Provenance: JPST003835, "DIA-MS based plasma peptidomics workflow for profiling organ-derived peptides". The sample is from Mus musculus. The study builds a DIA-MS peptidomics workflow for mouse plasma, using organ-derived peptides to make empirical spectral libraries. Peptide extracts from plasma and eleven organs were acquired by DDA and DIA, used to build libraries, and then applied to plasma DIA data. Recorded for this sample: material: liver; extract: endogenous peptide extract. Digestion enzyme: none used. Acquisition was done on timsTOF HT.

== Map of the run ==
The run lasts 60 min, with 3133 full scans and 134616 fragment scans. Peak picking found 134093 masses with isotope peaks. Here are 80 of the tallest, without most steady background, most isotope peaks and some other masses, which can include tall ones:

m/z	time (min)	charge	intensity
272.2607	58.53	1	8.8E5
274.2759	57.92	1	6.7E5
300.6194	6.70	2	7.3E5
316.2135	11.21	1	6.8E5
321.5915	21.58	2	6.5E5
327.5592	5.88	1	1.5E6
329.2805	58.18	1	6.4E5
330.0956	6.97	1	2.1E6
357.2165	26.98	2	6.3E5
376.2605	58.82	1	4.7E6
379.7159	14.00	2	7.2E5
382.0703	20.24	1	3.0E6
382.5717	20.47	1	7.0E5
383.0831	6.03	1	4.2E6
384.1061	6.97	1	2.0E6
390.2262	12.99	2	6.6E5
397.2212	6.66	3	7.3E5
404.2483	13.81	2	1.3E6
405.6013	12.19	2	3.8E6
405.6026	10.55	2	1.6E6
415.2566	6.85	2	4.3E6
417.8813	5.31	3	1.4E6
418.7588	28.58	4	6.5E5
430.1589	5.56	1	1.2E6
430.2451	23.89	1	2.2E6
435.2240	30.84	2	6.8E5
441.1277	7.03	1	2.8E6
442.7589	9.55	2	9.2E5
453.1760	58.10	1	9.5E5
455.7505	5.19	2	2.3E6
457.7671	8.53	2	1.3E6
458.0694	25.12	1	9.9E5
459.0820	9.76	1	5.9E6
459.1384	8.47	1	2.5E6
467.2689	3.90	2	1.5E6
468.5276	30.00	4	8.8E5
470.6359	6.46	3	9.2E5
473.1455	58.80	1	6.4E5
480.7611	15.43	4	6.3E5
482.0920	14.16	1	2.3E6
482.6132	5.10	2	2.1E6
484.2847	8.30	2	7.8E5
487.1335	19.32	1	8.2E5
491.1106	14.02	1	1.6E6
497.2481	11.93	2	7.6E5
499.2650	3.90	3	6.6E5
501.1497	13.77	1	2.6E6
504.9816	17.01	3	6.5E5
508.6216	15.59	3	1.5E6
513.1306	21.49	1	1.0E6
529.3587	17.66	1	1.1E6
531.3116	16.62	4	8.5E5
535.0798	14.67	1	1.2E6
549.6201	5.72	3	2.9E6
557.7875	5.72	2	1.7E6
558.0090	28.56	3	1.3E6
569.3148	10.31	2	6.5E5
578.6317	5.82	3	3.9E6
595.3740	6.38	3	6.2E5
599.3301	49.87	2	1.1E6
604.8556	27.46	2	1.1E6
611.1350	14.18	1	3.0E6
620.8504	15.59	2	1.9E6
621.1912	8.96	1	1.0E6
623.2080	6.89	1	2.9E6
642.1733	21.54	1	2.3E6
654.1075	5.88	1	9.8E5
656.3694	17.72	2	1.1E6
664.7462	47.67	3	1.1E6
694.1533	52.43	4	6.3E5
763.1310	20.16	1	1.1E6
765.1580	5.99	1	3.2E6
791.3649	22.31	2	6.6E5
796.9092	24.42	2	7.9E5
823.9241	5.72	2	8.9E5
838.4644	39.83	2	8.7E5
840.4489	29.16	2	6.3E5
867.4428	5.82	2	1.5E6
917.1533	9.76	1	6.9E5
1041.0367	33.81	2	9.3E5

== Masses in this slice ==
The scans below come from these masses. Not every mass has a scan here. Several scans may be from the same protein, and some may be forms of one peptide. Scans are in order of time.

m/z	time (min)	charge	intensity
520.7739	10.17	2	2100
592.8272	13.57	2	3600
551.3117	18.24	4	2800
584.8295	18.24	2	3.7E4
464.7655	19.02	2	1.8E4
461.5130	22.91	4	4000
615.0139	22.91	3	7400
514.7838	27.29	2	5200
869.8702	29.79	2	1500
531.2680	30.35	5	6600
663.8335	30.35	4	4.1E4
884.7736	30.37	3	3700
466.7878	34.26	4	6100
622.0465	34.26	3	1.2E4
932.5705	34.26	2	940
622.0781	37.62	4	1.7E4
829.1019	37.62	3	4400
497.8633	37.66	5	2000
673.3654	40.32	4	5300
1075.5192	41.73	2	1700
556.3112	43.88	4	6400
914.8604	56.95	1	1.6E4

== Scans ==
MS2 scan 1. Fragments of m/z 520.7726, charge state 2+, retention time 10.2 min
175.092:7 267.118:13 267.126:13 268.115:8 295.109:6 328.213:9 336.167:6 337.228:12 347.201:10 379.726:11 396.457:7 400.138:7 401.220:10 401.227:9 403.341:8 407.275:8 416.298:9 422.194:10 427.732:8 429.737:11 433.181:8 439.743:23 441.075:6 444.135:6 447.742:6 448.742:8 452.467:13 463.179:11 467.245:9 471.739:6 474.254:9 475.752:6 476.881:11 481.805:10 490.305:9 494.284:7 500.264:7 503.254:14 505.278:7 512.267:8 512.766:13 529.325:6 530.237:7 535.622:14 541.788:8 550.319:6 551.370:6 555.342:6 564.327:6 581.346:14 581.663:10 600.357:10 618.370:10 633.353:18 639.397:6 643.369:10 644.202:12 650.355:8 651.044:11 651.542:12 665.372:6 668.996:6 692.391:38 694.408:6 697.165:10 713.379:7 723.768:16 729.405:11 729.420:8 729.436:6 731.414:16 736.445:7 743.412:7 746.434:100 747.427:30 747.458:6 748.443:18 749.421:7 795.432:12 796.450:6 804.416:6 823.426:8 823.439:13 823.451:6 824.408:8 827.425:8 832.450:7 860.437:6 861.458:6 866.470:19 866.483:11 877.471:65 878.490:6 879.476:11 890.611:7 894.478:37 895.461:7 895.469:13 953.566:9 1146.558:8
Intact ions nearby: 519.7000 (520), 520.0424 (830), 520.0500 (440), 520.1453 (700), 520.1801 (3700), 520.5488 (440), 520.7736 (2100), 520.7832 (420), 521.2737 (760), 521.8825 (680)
Top candidate: YMIRKMAQ
Confidence: 99%
Identified fragments:
746.434 → y6
877.471 → y7
692.391 → b5
894.478 → b7
866.470 → a7
633.353 → y5
267.118 → a2
795.432 → a6
729.405 → y6-NH3
512.267 → p-NH3++
823.426 → b6
295.109 → b2
529.325 → internal-MIRK
860.437 → y7-NH3
447.742 → b7++

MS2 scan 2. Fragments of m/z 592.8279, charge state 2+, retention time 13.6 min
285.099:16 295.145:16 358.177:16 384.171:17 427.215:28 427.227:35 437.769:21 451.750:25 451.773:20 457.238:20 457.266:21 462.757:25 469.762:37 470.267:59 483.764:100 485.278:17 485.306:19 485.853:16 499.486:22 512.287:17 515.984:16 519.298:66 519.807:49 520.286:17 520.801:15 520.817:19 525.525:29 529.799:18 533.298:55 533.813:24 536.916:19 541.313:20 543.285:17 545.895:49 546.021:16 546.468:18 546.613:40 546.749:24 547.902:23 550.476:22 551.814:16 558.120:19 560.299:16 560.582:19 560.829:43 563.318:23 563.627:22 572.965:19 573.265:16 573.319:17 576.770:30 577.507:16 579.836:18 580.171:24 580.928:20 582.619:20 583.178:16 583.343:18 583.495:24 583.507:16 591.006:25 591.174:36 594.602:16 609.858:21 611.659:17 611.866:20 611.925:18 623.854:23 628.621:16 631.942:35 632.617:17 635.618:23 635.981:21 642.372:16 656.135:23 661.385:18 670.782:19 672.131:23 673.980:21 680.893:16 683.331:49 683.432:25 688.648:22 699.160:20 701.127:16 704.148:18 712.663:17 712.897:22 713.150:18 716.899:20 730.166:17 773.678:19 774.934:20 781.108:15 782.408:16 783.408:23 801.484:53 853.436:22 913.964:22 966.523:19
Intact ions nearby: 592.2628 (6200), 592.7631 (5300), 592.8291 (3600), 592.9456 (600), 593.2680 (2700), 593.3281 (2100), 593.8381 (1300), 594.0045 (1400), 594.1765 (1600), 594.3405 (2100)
Top candidate: M[Oxidation]HVNGKVALVT
Confidence: 99%
Identified fragments:
483.764 → b9++
533.298 → b10++
801.484 → y8
683.331 → b6
560.829 → p-CH4SO++
427.227 → b8++
853.436 → b8
966.523 → b9
384.171 → b3
285.099 → b2

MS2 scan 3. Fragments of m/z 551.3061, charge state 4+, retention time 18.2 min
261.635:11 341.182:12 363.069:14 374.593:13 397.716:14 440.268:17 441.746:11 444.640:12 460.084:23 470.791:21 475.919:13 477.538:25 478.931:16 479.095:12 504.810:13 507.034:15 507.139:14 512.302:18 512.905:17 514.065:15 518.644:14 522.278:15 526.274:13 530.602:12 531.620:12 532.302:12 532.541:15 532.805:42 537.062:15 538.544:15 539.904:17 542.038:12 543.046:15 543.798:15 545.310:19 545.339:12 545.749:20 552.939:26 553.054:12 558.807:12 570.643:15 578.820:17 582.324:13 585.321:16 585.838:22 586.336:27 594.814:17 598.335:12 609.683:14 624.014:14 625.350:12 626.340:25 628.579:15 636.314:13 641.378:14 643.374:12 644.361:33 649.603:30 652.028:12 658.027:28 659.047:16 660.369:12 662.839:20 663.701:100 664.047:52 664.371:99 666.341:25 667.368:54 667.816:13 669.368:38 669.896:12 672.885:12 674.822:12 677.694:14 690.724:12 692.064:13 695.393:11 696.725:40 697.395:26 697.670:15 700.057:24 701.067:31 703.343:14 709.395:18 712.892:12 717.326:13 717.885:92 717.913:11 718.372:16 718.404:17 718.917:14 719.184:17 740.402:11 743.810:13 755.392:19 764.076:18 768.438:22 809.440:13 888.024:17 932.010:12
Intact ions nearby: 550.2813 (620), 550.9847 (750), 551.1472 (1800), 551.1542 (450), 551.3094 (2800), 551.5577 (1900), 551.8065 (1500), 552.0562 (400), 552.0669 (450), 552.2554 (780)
Top candidate: NVIRDAVTYTEHAKRKTVT
Confidence: 90%
Identified fragments:
663.701 → y17+++
717.885 → y12++
667.368 → y11++
696.725 → y18+++
669.368 → b6
586.336 → y10++ isotope
768.438 → b7
585.838 → y10++
470.791 → y8++
478.931 → y12+++
641.378 → a6
598.335 → b5

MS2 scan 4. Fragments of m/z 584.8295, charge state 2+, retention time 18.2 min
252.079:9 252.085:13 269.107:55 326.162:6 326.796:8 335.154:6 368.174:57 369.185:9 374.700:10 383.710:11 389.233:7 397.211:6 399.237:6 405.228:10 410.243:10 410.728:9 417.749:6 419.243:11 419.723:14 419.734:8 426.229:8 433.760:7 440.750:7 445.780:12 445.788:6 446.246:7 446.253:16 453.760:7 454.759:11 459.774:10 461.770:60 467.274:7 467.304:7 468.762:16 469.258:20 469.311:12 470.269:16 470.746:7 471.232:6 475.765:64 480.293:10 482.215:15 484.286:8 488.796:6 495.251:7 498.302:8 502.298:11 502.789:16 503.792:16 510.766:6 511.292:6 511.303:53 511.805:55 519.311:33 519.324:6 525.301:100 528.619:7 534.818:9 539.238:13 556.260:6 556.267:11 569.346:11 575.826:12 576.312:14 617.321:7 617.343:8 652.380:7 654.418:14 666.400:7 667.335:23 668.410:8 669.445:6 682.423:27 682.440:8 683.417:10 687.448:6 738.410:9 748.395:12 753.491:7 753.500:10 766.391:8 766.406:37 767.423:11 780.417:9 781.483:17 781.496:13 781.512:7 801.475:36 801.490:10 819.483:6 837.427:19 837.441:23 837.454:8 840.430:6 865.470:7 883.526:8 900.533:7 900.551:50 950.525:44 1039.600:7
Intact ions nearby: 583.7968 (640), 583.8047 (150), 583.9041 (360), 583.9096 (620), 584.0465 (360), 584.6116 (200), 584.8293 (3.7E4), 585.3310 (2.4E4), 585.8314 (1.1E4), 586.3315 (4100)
Relative to scan 2, the neutral mass is about 16.00 Da lighter. The peaks in common include scan 2's y8. Moved by the same mass: that scan's b2 to 269.107, b3 to 368.174, b6 to 667.335, b8 to 837.441, b9 to 950.525.
Top candidate: MHVNGKVALVT
Confidence: 99%
Identified fragments:
525.301 → b10++
475.765 → b9++
368.174 → b3
269.107 → b2
900.551 → y9
950.525 → b9
766.406 → b7
519.311 → y10++
837.441 → b8
667.335 → b6
482.215 → b4
576.312 → p-NH3++
539.238 → b5
575.826 → p-H2O++
748.395 → b7-H2O
383.710 → b7++
801.490 → y8
374.700 → b7-H2O++
738.410 → a7
883.526 → y9-NH3
687.448 → y7
399.237 → internal-VNGK

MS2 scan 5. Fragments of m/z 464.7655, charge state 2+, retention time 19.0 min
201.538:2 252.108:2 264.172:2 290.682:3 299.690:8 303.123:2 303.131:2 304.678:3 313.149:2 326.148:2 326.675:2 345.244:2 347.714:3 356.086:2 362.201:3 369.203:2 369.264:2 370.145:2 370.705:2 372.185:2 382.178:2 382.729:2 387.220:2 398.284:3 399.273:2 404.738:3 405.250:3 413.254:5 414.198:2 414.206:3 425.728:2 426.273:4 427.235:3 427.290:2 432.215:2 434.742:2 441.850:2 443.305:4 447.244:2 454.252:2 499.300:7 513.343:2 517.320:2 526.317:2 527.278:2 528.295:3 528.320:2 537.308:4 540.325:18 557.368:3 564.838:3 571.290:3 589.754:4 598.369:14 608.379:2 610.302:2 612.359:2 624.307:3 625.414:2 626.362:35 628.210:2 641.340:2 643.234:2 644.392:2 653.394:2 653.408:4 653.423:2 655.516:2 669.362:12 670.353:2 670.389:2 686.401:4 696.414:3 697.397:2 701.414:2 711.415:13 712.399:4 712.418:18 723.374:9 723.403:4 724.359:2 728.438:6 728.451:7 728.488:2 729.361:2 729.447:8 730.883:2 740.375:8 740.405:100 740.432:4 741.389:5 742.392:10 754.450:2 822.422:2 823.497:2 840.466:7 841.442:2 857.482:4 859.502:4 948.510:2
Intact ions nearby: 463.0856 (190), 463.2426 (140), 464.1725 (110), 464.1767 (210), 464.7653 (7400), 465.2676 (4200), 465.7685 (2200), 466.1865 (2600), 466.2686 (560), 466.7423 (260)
Top candidate: AEGRLVNLG
Confidence: 99%
Identified fragments:
740.405 → b7
626.362 → b6
598.369 → a6
711.415 → y7-NH3
723.374 → b7-NH3
840.466 → y8-NH3
728.438 → y7
857.482 → y8
304.678 → b6-H2O++
414.206 → b4
370.705 → b7++

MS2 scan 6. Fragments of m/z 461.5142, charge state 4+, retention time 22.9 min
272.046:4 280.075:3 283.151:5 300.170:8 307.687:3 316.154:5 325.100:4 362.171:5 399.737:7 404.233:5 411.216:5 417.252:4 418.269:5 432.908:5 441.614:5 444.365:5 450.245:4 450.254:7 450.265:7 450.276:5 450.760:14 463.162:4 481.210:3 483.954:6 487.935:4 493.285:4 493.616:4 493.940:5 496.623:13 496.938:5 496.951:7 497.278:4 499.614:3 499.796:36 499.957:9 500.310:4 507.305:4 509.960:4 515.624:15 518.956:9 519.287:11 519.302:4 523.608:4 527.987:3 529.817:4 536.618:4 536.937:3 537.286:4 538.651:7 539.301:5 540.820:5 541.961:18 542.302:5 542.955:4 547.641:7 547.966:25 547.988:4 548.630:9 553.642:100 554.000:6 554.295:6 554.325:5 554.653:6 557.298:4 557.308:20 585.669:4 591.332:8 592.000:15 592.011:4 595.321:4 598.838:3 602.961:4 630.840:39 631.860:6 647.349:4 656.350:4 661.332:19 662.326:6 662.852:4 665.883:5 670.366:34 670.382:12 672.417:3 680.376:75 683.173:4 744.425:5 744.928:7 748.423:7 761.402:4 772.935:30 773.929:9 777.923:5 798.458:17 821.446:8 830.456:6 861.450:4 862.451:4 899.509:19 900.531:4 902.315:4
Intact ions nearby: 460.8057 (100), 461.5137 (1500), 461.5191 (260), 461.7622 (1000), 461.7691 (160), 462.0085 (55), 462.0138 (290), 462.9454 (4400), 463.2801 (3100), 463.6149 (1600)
Top candidate: AINGKVFDVTKGRKFY
Confidence: 99%
Identified fragments:
553.642 → y14+++
680.376 → y11++
630.840 → y10++
499.796 → y8++
670.366 → y5
772.935 → y13++
557.308 → y9++
899.509 → y7
798.458 → y6
515.624 → y13+++
496.623 → y12+++
591.332 → y15+++
821.446 → y14-NH3++
399.737 → y6++
450.254 → y7++
744.928 → y12++ isotope
554.653 → b15+++
362.171 → internal-VFD
744.425 → y12++

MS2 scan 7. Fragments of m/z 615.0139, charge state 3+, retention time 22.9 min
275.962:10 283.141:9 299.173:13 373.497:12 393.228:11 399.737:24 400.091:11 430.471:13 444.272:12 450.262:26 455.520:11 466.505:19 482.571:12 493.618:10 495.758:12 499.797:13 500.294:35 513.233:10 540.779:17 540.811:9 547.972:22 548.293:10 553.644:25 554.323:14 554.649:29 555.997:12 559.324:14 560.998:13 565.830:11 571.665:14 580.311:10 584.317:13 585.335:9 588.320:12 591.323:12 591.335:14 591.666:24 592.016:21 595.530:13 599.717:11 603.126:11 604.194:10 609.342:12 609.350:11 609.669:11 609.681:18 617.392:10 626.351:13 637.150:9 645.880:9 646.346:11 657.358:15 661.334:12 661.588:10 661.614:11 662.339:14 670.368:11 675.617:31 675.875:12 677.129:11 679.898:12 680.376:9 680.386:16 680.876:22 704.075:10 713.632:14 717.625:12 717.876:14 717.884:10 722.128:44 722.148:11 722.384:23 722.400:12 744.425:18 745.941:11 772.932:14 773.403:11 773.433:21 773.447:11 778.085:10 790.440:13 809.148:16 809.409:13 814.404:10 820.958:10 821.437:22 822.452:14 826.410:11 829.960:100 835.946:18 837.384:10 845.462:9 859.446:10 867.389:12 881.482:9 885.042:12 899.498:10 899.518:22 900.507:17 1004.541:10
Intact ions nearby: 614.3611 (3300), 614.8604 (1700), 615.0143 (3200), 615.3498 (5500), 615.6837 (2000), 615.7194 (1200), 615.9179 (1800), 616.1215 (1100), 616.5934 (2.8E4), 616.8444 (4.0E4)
The same neutral mass as scan 6, at another charge and at about the same time. Recurring here: scan 6's y7, y7++, y8++, y11++, y12++, y13++, y14+++ and y15+++.
Top candidate: AINGKVFDVTKGRKFY
Confidence: 99%
Identified fragments:
829.960 → y14++
450.262 → y7++
553.644 → y14+++
591.666 → y15+++ isotope
399.737 → y6++
899.518 → y7
821.437 → y14-NH3++
773.433 → y13++ isotope
609.681 → p-NH3+++ isotope
744.425 → y12++
591.335 → y15+++
772.932 → y13++
299.173 → b3
499.797 → y8++
609.342 → p-NH3+++
670.368 → y5
820.958 → y14-H2O++
680.376 → y11++
845.462 → b8

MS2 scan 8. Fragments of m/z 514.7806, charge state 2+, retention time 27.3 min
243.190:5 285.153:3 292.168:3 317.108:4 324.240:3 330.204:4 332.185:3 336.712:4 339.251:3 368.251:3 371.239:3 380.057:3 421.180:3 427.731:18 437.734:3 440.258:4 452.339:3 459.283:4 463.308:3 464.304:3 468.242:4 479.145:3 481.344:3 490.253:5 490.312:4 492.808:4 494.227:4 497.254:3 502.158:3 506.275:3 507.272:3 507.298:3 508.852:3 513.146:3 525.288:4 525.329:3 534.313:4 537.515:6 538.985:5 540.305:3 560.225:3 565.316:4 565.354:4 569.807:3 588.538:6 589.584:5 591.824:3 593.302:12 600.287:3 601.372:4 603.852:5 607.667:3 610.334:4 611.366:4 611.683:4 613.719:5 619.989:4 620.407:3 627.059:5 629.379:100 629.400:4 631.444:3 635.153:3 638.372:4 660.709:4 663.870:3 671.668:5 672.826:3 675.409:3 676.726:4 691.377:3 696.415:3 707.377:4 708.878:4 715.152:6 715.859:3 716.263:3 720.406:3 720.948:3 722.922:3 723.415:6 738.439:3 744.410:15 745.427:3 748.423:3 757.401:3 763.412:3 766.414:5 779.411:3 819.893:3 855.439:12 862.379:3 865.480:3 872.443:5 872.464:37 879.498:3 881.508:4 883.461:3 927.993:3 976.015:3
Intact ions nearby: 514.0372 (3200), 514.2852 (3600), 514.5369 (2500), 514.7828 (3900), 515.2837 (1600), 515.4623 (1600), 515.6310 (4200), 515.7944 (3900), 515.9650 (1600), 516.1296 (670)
Top candidate: GVQDPRILM
Confidence: 99%
Identified fragments:
629.379 → y5
872.464 → y7
427.731 → y7-H2O++
744.410 → y6
855.439 → y7-NH3
766.414 → b7
440.258 → b8++
748.423 → b7-H2O
285.153 → b3
506.275 → p-NH3++
879.498 → b8

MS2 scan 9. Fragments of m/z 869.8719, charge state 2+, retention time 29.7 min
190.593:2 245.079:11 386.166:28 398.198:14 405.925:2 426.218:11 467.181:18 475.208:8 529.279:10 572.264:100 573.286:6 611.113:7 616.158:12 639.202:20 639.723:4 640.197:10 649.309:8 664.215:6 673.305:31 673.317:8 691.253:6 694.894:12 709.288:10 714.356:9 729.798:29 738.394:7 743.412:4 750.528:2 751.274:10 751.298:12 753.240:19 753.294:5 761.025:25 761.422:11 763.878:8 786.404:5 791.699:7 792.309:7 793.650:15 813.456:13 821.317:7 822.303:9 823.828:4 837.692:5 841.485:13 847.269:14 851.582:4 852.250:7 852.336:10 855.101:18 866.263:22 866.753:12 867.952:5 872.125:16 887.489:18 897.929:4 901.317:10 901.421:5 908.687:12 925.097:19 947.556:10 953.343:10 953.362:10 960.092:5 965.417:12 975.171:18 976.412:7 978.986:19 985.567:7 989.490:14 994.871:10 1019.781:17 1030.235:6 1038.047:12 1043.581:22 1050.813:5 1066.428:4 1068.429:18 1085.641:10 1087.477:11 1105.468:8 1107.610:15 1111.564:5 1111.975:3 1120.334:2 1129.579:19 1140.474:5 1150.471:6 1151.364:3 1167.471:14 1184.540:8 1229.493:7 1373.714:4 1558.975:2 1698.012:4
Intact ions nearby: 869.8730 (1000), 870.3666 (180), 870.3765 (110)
Top candidate: DEYDDLSDLTPAQQE
Confidence: 99%
Identified fragments:
572.264 → y5
386.166 → y3-H2O
1167.471 → b10
245.079 → b2
953.343 → b8
751.274 → b6
673.317 → y6
475.208 → y4
901.421 → y8
786.404 → y7
1066.428 → b9

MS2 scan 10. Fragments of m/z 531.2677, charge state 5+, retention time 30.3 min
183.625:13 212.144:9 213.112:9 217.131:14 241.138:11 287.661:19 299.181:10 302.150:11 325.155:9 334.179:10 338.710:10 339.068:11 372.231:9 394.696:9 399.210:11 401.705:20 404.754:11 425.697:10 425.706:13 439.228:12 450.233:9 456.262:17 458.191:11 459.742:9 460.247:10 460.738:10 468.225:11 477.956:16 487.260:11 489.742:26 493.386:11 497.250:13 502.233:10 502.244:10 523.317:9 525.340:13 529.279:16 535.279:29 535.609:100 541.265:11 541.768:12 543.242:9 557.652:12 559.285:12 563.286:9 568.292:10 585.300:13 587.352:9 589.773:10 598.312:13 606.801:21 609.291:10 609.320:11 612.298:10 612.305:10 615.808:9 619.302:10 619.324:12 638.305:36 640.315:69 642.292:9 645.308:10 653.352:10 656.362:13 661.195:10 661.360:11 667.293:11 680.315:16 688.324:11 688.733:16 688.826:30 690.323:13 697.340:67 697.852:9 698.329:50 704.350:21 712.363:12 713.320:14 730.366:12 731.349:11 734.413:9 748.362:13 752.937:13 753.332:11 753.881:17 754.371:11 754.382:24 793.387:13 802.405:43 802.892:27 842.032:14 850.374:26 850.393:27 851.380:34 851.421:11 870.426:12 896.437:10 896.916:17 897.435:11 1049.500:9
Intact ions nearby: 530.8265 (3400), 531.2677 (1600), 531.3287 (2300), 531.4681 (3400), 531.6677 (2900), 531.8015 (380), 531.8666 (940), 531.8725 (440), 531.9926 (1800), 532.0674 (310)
Top candidate: EKQAQYLGMPINGPFKPDHYRY
Confidence: 99%
Identified fragments:
640.315 → y10++
697.340 → y11++
802.405 → y13++
638.305 → y4
688.826 → y11-NH3++
535.279 → y13+++
850.393 → y6
489.742 → y7++
754.382 → y12++ isotope
753.881 → y12++
748.362 → b6
585.300 → b5
439.228 → b4-H2O
302.150 → internal-GPF
399.210 → internal-LGMP
688.324 → y11-H2O++
731.349 → b6-NH3
753.332 → y5
334.179 → internal-YLG
460.247 → b8++ isotope
896.437 → y15++
425.697 → y6++
563.286 → y8++
1049.500 → b9
459.742 → b8++

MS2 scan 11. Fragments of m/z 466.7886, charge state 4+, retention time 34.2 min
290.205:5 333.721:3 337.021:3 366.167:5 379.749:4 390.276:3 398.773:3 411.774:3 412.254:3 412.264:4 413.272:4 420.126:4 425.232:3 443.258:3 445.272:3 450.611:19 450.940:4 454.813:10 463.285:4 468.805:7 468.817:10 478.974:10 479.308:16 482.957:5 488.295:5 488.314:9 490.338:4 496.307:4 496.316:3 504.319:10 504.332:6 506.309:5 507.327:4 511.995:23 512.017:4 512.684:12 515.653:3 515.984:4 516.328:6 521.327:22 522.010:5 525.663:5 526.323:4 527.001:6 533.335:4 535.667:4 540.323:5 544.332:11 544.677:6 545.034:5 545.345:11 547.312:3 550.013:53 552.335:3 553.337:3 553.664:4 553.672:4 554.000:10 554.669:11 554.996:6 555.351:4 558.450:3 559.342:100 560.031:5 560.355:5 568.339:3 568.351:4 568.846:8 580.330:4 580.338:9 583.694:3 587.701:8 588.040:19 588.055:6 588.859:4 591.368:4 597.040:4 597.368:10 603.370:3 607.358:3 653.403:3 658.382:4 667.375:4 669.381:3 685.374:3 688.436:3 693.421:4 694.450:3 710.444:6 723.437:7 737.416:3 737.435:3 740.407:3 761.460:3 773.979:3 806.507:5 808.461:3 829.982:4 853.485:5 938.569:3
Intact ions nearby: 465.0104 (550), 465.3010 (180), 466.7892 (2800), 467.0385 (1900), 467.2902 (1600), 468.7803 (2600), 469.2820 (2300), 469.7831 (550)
Top candidate: NGRRIILLAEGRLVNLG
Confidence: 99%
Identified fragments:
559.342 → b15+++
521.327 → b14+++
450.611 → b12+++
597.368 → b5
568.846 → b10++
468.805 → b8++
723.437 → b13-NH3++
504.332 → b9++
710.444 → b6
806.507 → b7-NH3
488.295 → b13+++
693.421 → b6-NH3
597.040 → b16+++
829.982 → b15-NH3++
412.264 → b7++
580.330 → b5-NH3

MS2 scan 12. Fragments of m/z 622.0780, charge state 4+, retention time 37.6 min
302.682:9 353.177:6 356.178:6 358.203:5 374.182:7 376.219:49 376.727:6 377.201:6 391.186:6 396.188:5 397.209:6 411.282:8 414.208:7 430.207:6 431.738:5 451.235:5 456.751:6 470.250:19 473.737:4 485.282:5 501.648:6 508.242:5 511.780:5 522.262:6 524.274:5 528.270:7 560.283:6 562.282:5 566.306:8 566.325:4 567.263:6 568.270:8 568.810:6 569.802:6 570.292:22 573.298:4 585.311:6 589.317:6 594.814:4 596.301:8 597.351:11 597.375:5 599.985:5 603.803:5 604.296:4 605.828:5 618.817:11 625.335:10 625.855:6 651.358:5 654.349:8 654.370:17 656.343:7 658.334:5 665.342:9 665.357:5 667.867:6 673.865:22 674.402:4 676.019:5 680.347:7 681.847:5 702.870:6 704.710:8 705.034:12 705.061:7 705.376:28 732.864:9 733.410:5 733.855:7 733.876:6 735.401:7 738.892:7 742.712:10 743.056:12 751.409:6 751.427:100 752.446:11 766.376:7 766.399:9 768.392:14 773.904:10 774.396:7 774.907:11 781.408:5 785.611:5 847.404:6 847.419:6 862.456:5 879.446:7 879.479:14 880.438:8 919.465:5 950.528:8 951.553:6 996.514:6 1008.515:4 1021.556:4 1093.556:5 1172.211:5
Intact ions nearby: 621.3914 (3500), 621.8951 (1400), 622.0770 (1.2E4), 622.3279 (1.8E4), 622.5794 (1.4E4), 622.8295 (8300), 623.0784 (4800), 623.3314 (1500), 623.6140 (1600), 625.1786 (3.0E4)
Top candidate: MKNPFAHLAEPLDAAQPGKRFF
Confidence: 99%
Identified fragments:
751.427 → y6
376.219 → y6++
673.865 → y12++
570.292 → b10++
470.250 → b8++
654.370 → y5
768.392 → b14++
879.479 → y7
618.817 → b11++
597.351 → y4
625.335 → y11++
773.904 → y14++
742.712 → y20+++
732.864 → b13++
950.528 → y8
566.306 → internal-PFAHL
704.710 → y19+++
596.301 → internal-PLDAAQ
374.182 → b3
397.209 → internal-PLDA
589.317 → y21++++
356.178 → b3-H2O
430.207 → internal-NPFA
560.283 → y10-NH3++
862.456 → y7-NH3
665.357 → y12-NH3++
431.738 → y7-NH3++
1021.556 → y9

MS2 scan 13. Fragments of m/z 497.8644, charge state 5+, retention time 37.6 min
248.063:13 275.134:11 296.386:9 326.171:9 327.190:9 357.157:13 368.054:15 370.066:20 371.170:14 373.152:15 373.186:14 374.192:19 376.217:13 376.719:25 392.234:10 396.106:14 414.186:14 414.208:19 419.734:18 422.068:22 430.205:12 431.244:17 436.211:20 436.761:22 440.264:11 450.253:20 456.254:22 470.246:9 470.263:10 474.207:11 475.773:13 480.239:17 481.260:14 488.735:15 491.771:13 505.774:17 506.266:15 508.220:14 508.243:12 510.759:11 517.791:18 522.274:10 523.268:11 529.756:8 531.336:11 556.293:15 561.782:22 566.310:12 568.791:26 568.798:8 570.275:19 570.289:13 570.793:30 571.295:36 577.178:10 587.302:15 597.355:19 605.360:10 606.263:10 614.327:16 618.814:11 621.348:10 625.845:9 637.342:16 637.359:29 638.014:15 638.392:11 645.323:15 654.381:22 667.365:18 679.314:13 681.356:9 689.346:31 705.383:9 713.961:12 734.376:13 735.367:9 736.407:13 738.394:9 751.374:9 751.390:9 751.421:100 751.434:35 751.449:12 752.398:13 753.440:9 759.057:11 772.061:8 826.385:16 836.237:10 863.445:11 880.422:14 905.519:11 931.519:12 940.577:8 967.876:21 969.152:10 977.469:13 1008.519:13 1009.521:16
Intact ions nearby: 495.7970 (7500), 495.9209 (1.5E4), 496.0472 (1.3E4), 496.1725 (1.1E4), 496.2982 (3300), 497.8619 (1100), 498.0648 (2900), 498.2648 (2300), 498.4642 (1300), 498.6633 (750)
Same neutral mass as scan 12, at another charge and at about the same time. Shared peaks include scan 12's b3, b8++, b10++, b11++, y4, y5, y6 and y6++.
Top candidate: MKNPFAHLAEPLDAAQPGKRFF
Confidence: 99%
Identified fragments:
751.421 → y6
689.346 → b6
654.381 → y5
561.782 → b10-NH3++
374.192 → b3
597.355 → y4
505.774 → b9++
637.342 → y5-NH3
376.217 → y6++
475.773 → y8++
570.289 → b10++
357.157 → b3-NH3
566.310 → internal-PFAHL
618.814 → b11++
470.246 → b8++
738.394 → y13++
326.171 → internal-PLD
568.798 → y10++

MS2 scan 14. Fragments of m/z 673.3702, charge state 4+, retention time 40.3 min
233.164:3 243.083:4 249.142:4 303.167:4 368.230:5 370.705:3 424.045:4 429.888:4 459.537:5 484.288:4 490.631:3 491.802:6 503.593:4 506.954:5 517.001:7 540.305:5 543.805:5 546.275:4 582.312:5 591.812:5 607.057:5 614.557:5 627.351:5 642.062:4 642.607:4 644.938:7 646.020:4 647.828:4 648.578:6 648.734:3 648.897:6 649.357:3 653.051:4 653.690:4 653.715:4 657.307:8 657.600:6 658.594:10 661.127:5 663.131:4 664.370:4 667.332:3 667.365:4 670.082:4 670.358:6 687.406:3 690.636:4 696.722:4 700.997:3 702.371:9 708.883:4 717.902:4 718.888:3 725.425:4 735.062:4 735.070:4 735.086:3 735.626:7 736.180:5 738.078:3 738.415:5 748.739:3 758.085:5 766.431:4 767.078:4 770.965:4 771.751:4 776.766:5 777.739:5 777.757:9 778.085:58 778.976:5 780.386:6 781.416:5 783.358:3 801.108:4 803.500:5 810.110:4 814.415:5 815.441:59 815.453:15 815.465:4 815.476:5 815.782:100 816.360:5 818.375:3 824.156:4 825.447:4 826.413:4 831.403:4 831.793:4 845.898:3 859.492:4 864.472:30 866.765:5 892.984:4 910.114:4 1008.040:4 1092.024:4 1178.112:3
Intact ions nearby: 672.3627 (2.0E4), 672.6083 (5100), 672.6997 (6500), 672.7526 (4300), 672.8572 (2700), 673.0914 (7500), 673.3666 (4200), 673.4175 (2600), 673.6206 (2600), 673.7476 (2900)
Compared with scan 3, the neutral mass is about 488.26 Da heavier. Recurring here: scan 3's y11++, y12++ and y18+++.
Top candidate: VFLENVIRDAVTYTEHAKRKTVT
Confidence: 90%
Identified fragments:
815.441 → y21+++
864.472 → y22+++
777.757 → y20+++
702.371 → b6
803.500 → y7
543.805 → b9++
815.465 → b7
717.902 → y12++
708.883 → y12-H2O++
696.722 → y18+++
667.365 → y11++

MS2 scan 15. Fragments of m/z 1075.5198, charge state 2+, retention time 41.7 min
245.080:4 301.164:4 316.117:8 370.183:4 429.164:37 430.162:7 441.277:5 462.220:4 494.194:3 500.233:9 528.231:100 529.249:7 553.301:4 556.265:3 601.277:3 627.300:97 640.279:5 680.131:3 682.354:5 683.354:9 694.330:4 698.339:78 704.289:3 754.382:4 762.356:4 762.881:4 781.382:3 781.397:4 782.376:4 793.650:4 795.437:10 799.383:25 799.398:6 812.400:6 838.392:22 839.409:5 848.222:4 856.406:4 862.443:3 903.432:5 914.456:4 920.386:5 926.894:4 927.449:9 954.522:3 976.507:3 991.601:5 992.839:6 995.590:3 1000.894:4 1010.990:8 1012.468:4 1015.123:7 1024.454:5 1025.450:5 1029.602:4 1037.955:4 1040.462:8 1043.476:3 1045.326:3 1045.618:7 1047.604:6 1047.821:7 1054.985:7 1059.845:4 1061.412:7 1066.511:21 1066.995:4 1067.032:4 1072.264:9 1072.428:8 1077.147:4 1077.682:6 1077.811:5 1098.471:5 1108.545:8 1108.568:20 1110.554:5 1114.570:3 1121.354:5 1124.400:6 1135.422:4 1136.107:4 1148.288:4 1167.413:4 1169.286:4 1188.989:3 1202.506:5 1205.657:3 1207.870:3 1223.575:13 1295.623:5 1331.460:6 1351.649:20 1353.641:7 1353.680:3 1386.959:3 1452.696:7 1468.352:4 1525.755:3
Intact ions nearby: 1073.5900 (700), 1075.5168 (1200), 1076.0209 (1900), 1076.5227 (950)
Top candidate: [Acetyl]-AAEDVVATGADPSELEGGGLLH
Confidence: 99%
Identified fragments:
528.231 → b5
627.300 → b6
698.339 → b7
429.164 → b4
799.383 → b8
838.392 → b9-H2O
1066.511 → p-H2O++
1108.568 → y11
1351.649 → y14
795.437 → y8
927.449 → b10
500.233 → a5
316.117 → internal-AED
1452.696 → y15
682.354 → y7
1025.450 → b11-H2O isotope
1024.454 → b11-H2O
856.406 → b9
1066.995 → p-NH3++
781.382 → b8-H2O
556.265 → internal-PSELE

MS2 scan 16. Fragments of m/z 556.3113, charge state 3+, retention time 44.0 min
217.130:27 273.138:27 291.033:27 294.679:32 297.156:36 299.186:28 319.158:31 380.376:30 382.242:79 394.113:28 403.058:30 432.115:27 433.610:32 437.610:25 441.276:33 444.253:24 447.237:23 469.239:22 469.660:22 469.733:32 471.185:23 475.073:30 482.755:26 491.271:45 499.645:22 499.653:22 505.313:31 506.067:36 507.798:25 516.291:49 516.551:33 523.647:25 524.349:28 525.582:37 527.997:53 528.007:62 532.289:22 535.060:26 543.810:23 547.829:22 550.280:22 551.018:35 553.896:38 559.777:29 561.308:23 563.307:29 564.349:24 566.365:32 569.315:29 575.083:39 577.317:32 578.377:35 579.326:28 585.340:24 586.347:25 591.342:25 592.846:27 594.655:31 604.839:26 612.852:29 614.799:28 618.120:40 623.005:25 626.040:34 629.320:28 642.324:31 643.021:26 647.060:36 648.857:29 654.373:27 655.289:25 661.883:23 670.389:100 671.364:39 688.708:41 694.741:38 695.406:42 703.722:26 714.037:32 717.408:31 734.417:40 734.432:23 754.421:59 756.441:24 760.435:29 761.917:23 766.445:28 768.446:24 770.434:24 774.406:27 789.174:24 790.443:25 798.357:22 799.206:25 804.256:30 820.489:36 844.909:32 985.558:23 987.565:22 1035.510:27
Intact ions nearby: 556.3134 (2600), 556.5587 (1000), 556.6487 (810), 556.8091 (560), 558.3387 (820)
Top candidate: GAAQGIGKAFAEALLLH
Confidence: 99%
Identified fragments:
670.389 → y13++
382.242 → y3
754.421 → b9
695.406 → y6
734.417 → y14++
566.365 → y5
766.445 → y7
585.340 → y11++
756.441 → b16++
661.883 → y13-NH3++
547.829 → y10-H2O++

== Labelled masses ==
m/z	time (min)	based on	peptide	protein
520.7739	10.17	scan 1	YMIRKMAQ	Aco1
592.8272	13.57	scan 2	M[Oxidation]HVNGKVALVT	Hpgd
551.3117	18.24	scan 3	NVIRDAVTYTEHAKRKTVT	H4c1
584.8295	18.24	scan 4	MHVNGKVALVT	Hpgd
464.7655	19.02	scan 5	AEGRLVNLG	Ahcy
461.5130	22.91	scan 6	AINGKVFDVTKGRKFY	Pgrmc1
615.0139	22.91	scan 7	AINGKVFDVTKGRKFY	Pgrmc1
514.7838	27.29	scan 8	GVQDPRILM	Pgrmc1
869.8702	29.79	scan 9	DEYDDLSDLTPAQQE	Pgrmc1
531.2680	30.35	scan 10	EKQAQYLGMPINGPFKPDHYRY	Ahcy
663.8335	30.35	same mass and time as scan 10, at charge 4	EKQAQYLGMPINGPFKPDHYRY	Ahcy
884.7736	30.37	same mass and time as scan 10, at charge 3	EKQAQYLGMPINGPFKPDHYRY	Ahcy
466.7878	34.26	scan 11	NGRRIILLAEGRLVNLG	Ahcy
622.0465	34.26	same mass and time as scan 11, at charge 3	NGRRIILLAEGRLVNLG	Ahcy
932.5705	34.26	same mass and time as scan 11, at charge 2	NGRRIILLAEGRLVNLG	Ahcy
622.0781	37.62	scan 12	MKNPFAHLAEPLDAAQPGKRFF	Aco1
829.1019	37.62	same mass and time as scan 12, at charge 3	MKNPFAHLAEPLDAAQPGKRFF	Aco1
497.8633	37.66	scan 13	MKNPFAHLAEPLDAAQPGKRFF	Aco1
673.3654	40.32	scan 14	VFLENVIRDAVTYTEHAKRKTVT	H4c1
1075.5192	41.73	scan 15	[Acetyl]-AAEDVVATGADPSELEGGGLLH	Pgrmc1
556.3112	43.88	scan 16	GAAQGIGKAFAEALLLH	Hpgd
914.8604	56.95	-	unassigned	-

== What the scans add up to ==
- Scans 1, 12 and 13: 2 peptides of Cytoplasmic aconitate hydratase (Aco1, P28271). These scans cover residues 1-22 and 882-889 of its 889 residues.
- Scans 2, 4 and 16: 2 peptides of 15-hydroxyprostaglandin dehydrogenase [NAD(+)] (Hpgd, Q8VCC1). These scans cover residues 1-28 of its 269 residues.
- Scans 3 and 14: 2 peptides of Histone H4 (H4c1, P62806). These scans cover residues 61-83 of its 103 residues.
- Scans 5, 10 and 11: 3 peptides of Adenosylhomocysteinase (Ahcy, P50247). These scans cover residues 332-348 and 411-432 of its 432 residues.
- Scans 6, 7, 8, 9 and 15: 4 peptides of Membrane-associated progesterone receptor component 1 (Pgrmc1, O55022). These scans cover residues 2-23, 83-107 and 137-151 of its 195 residues.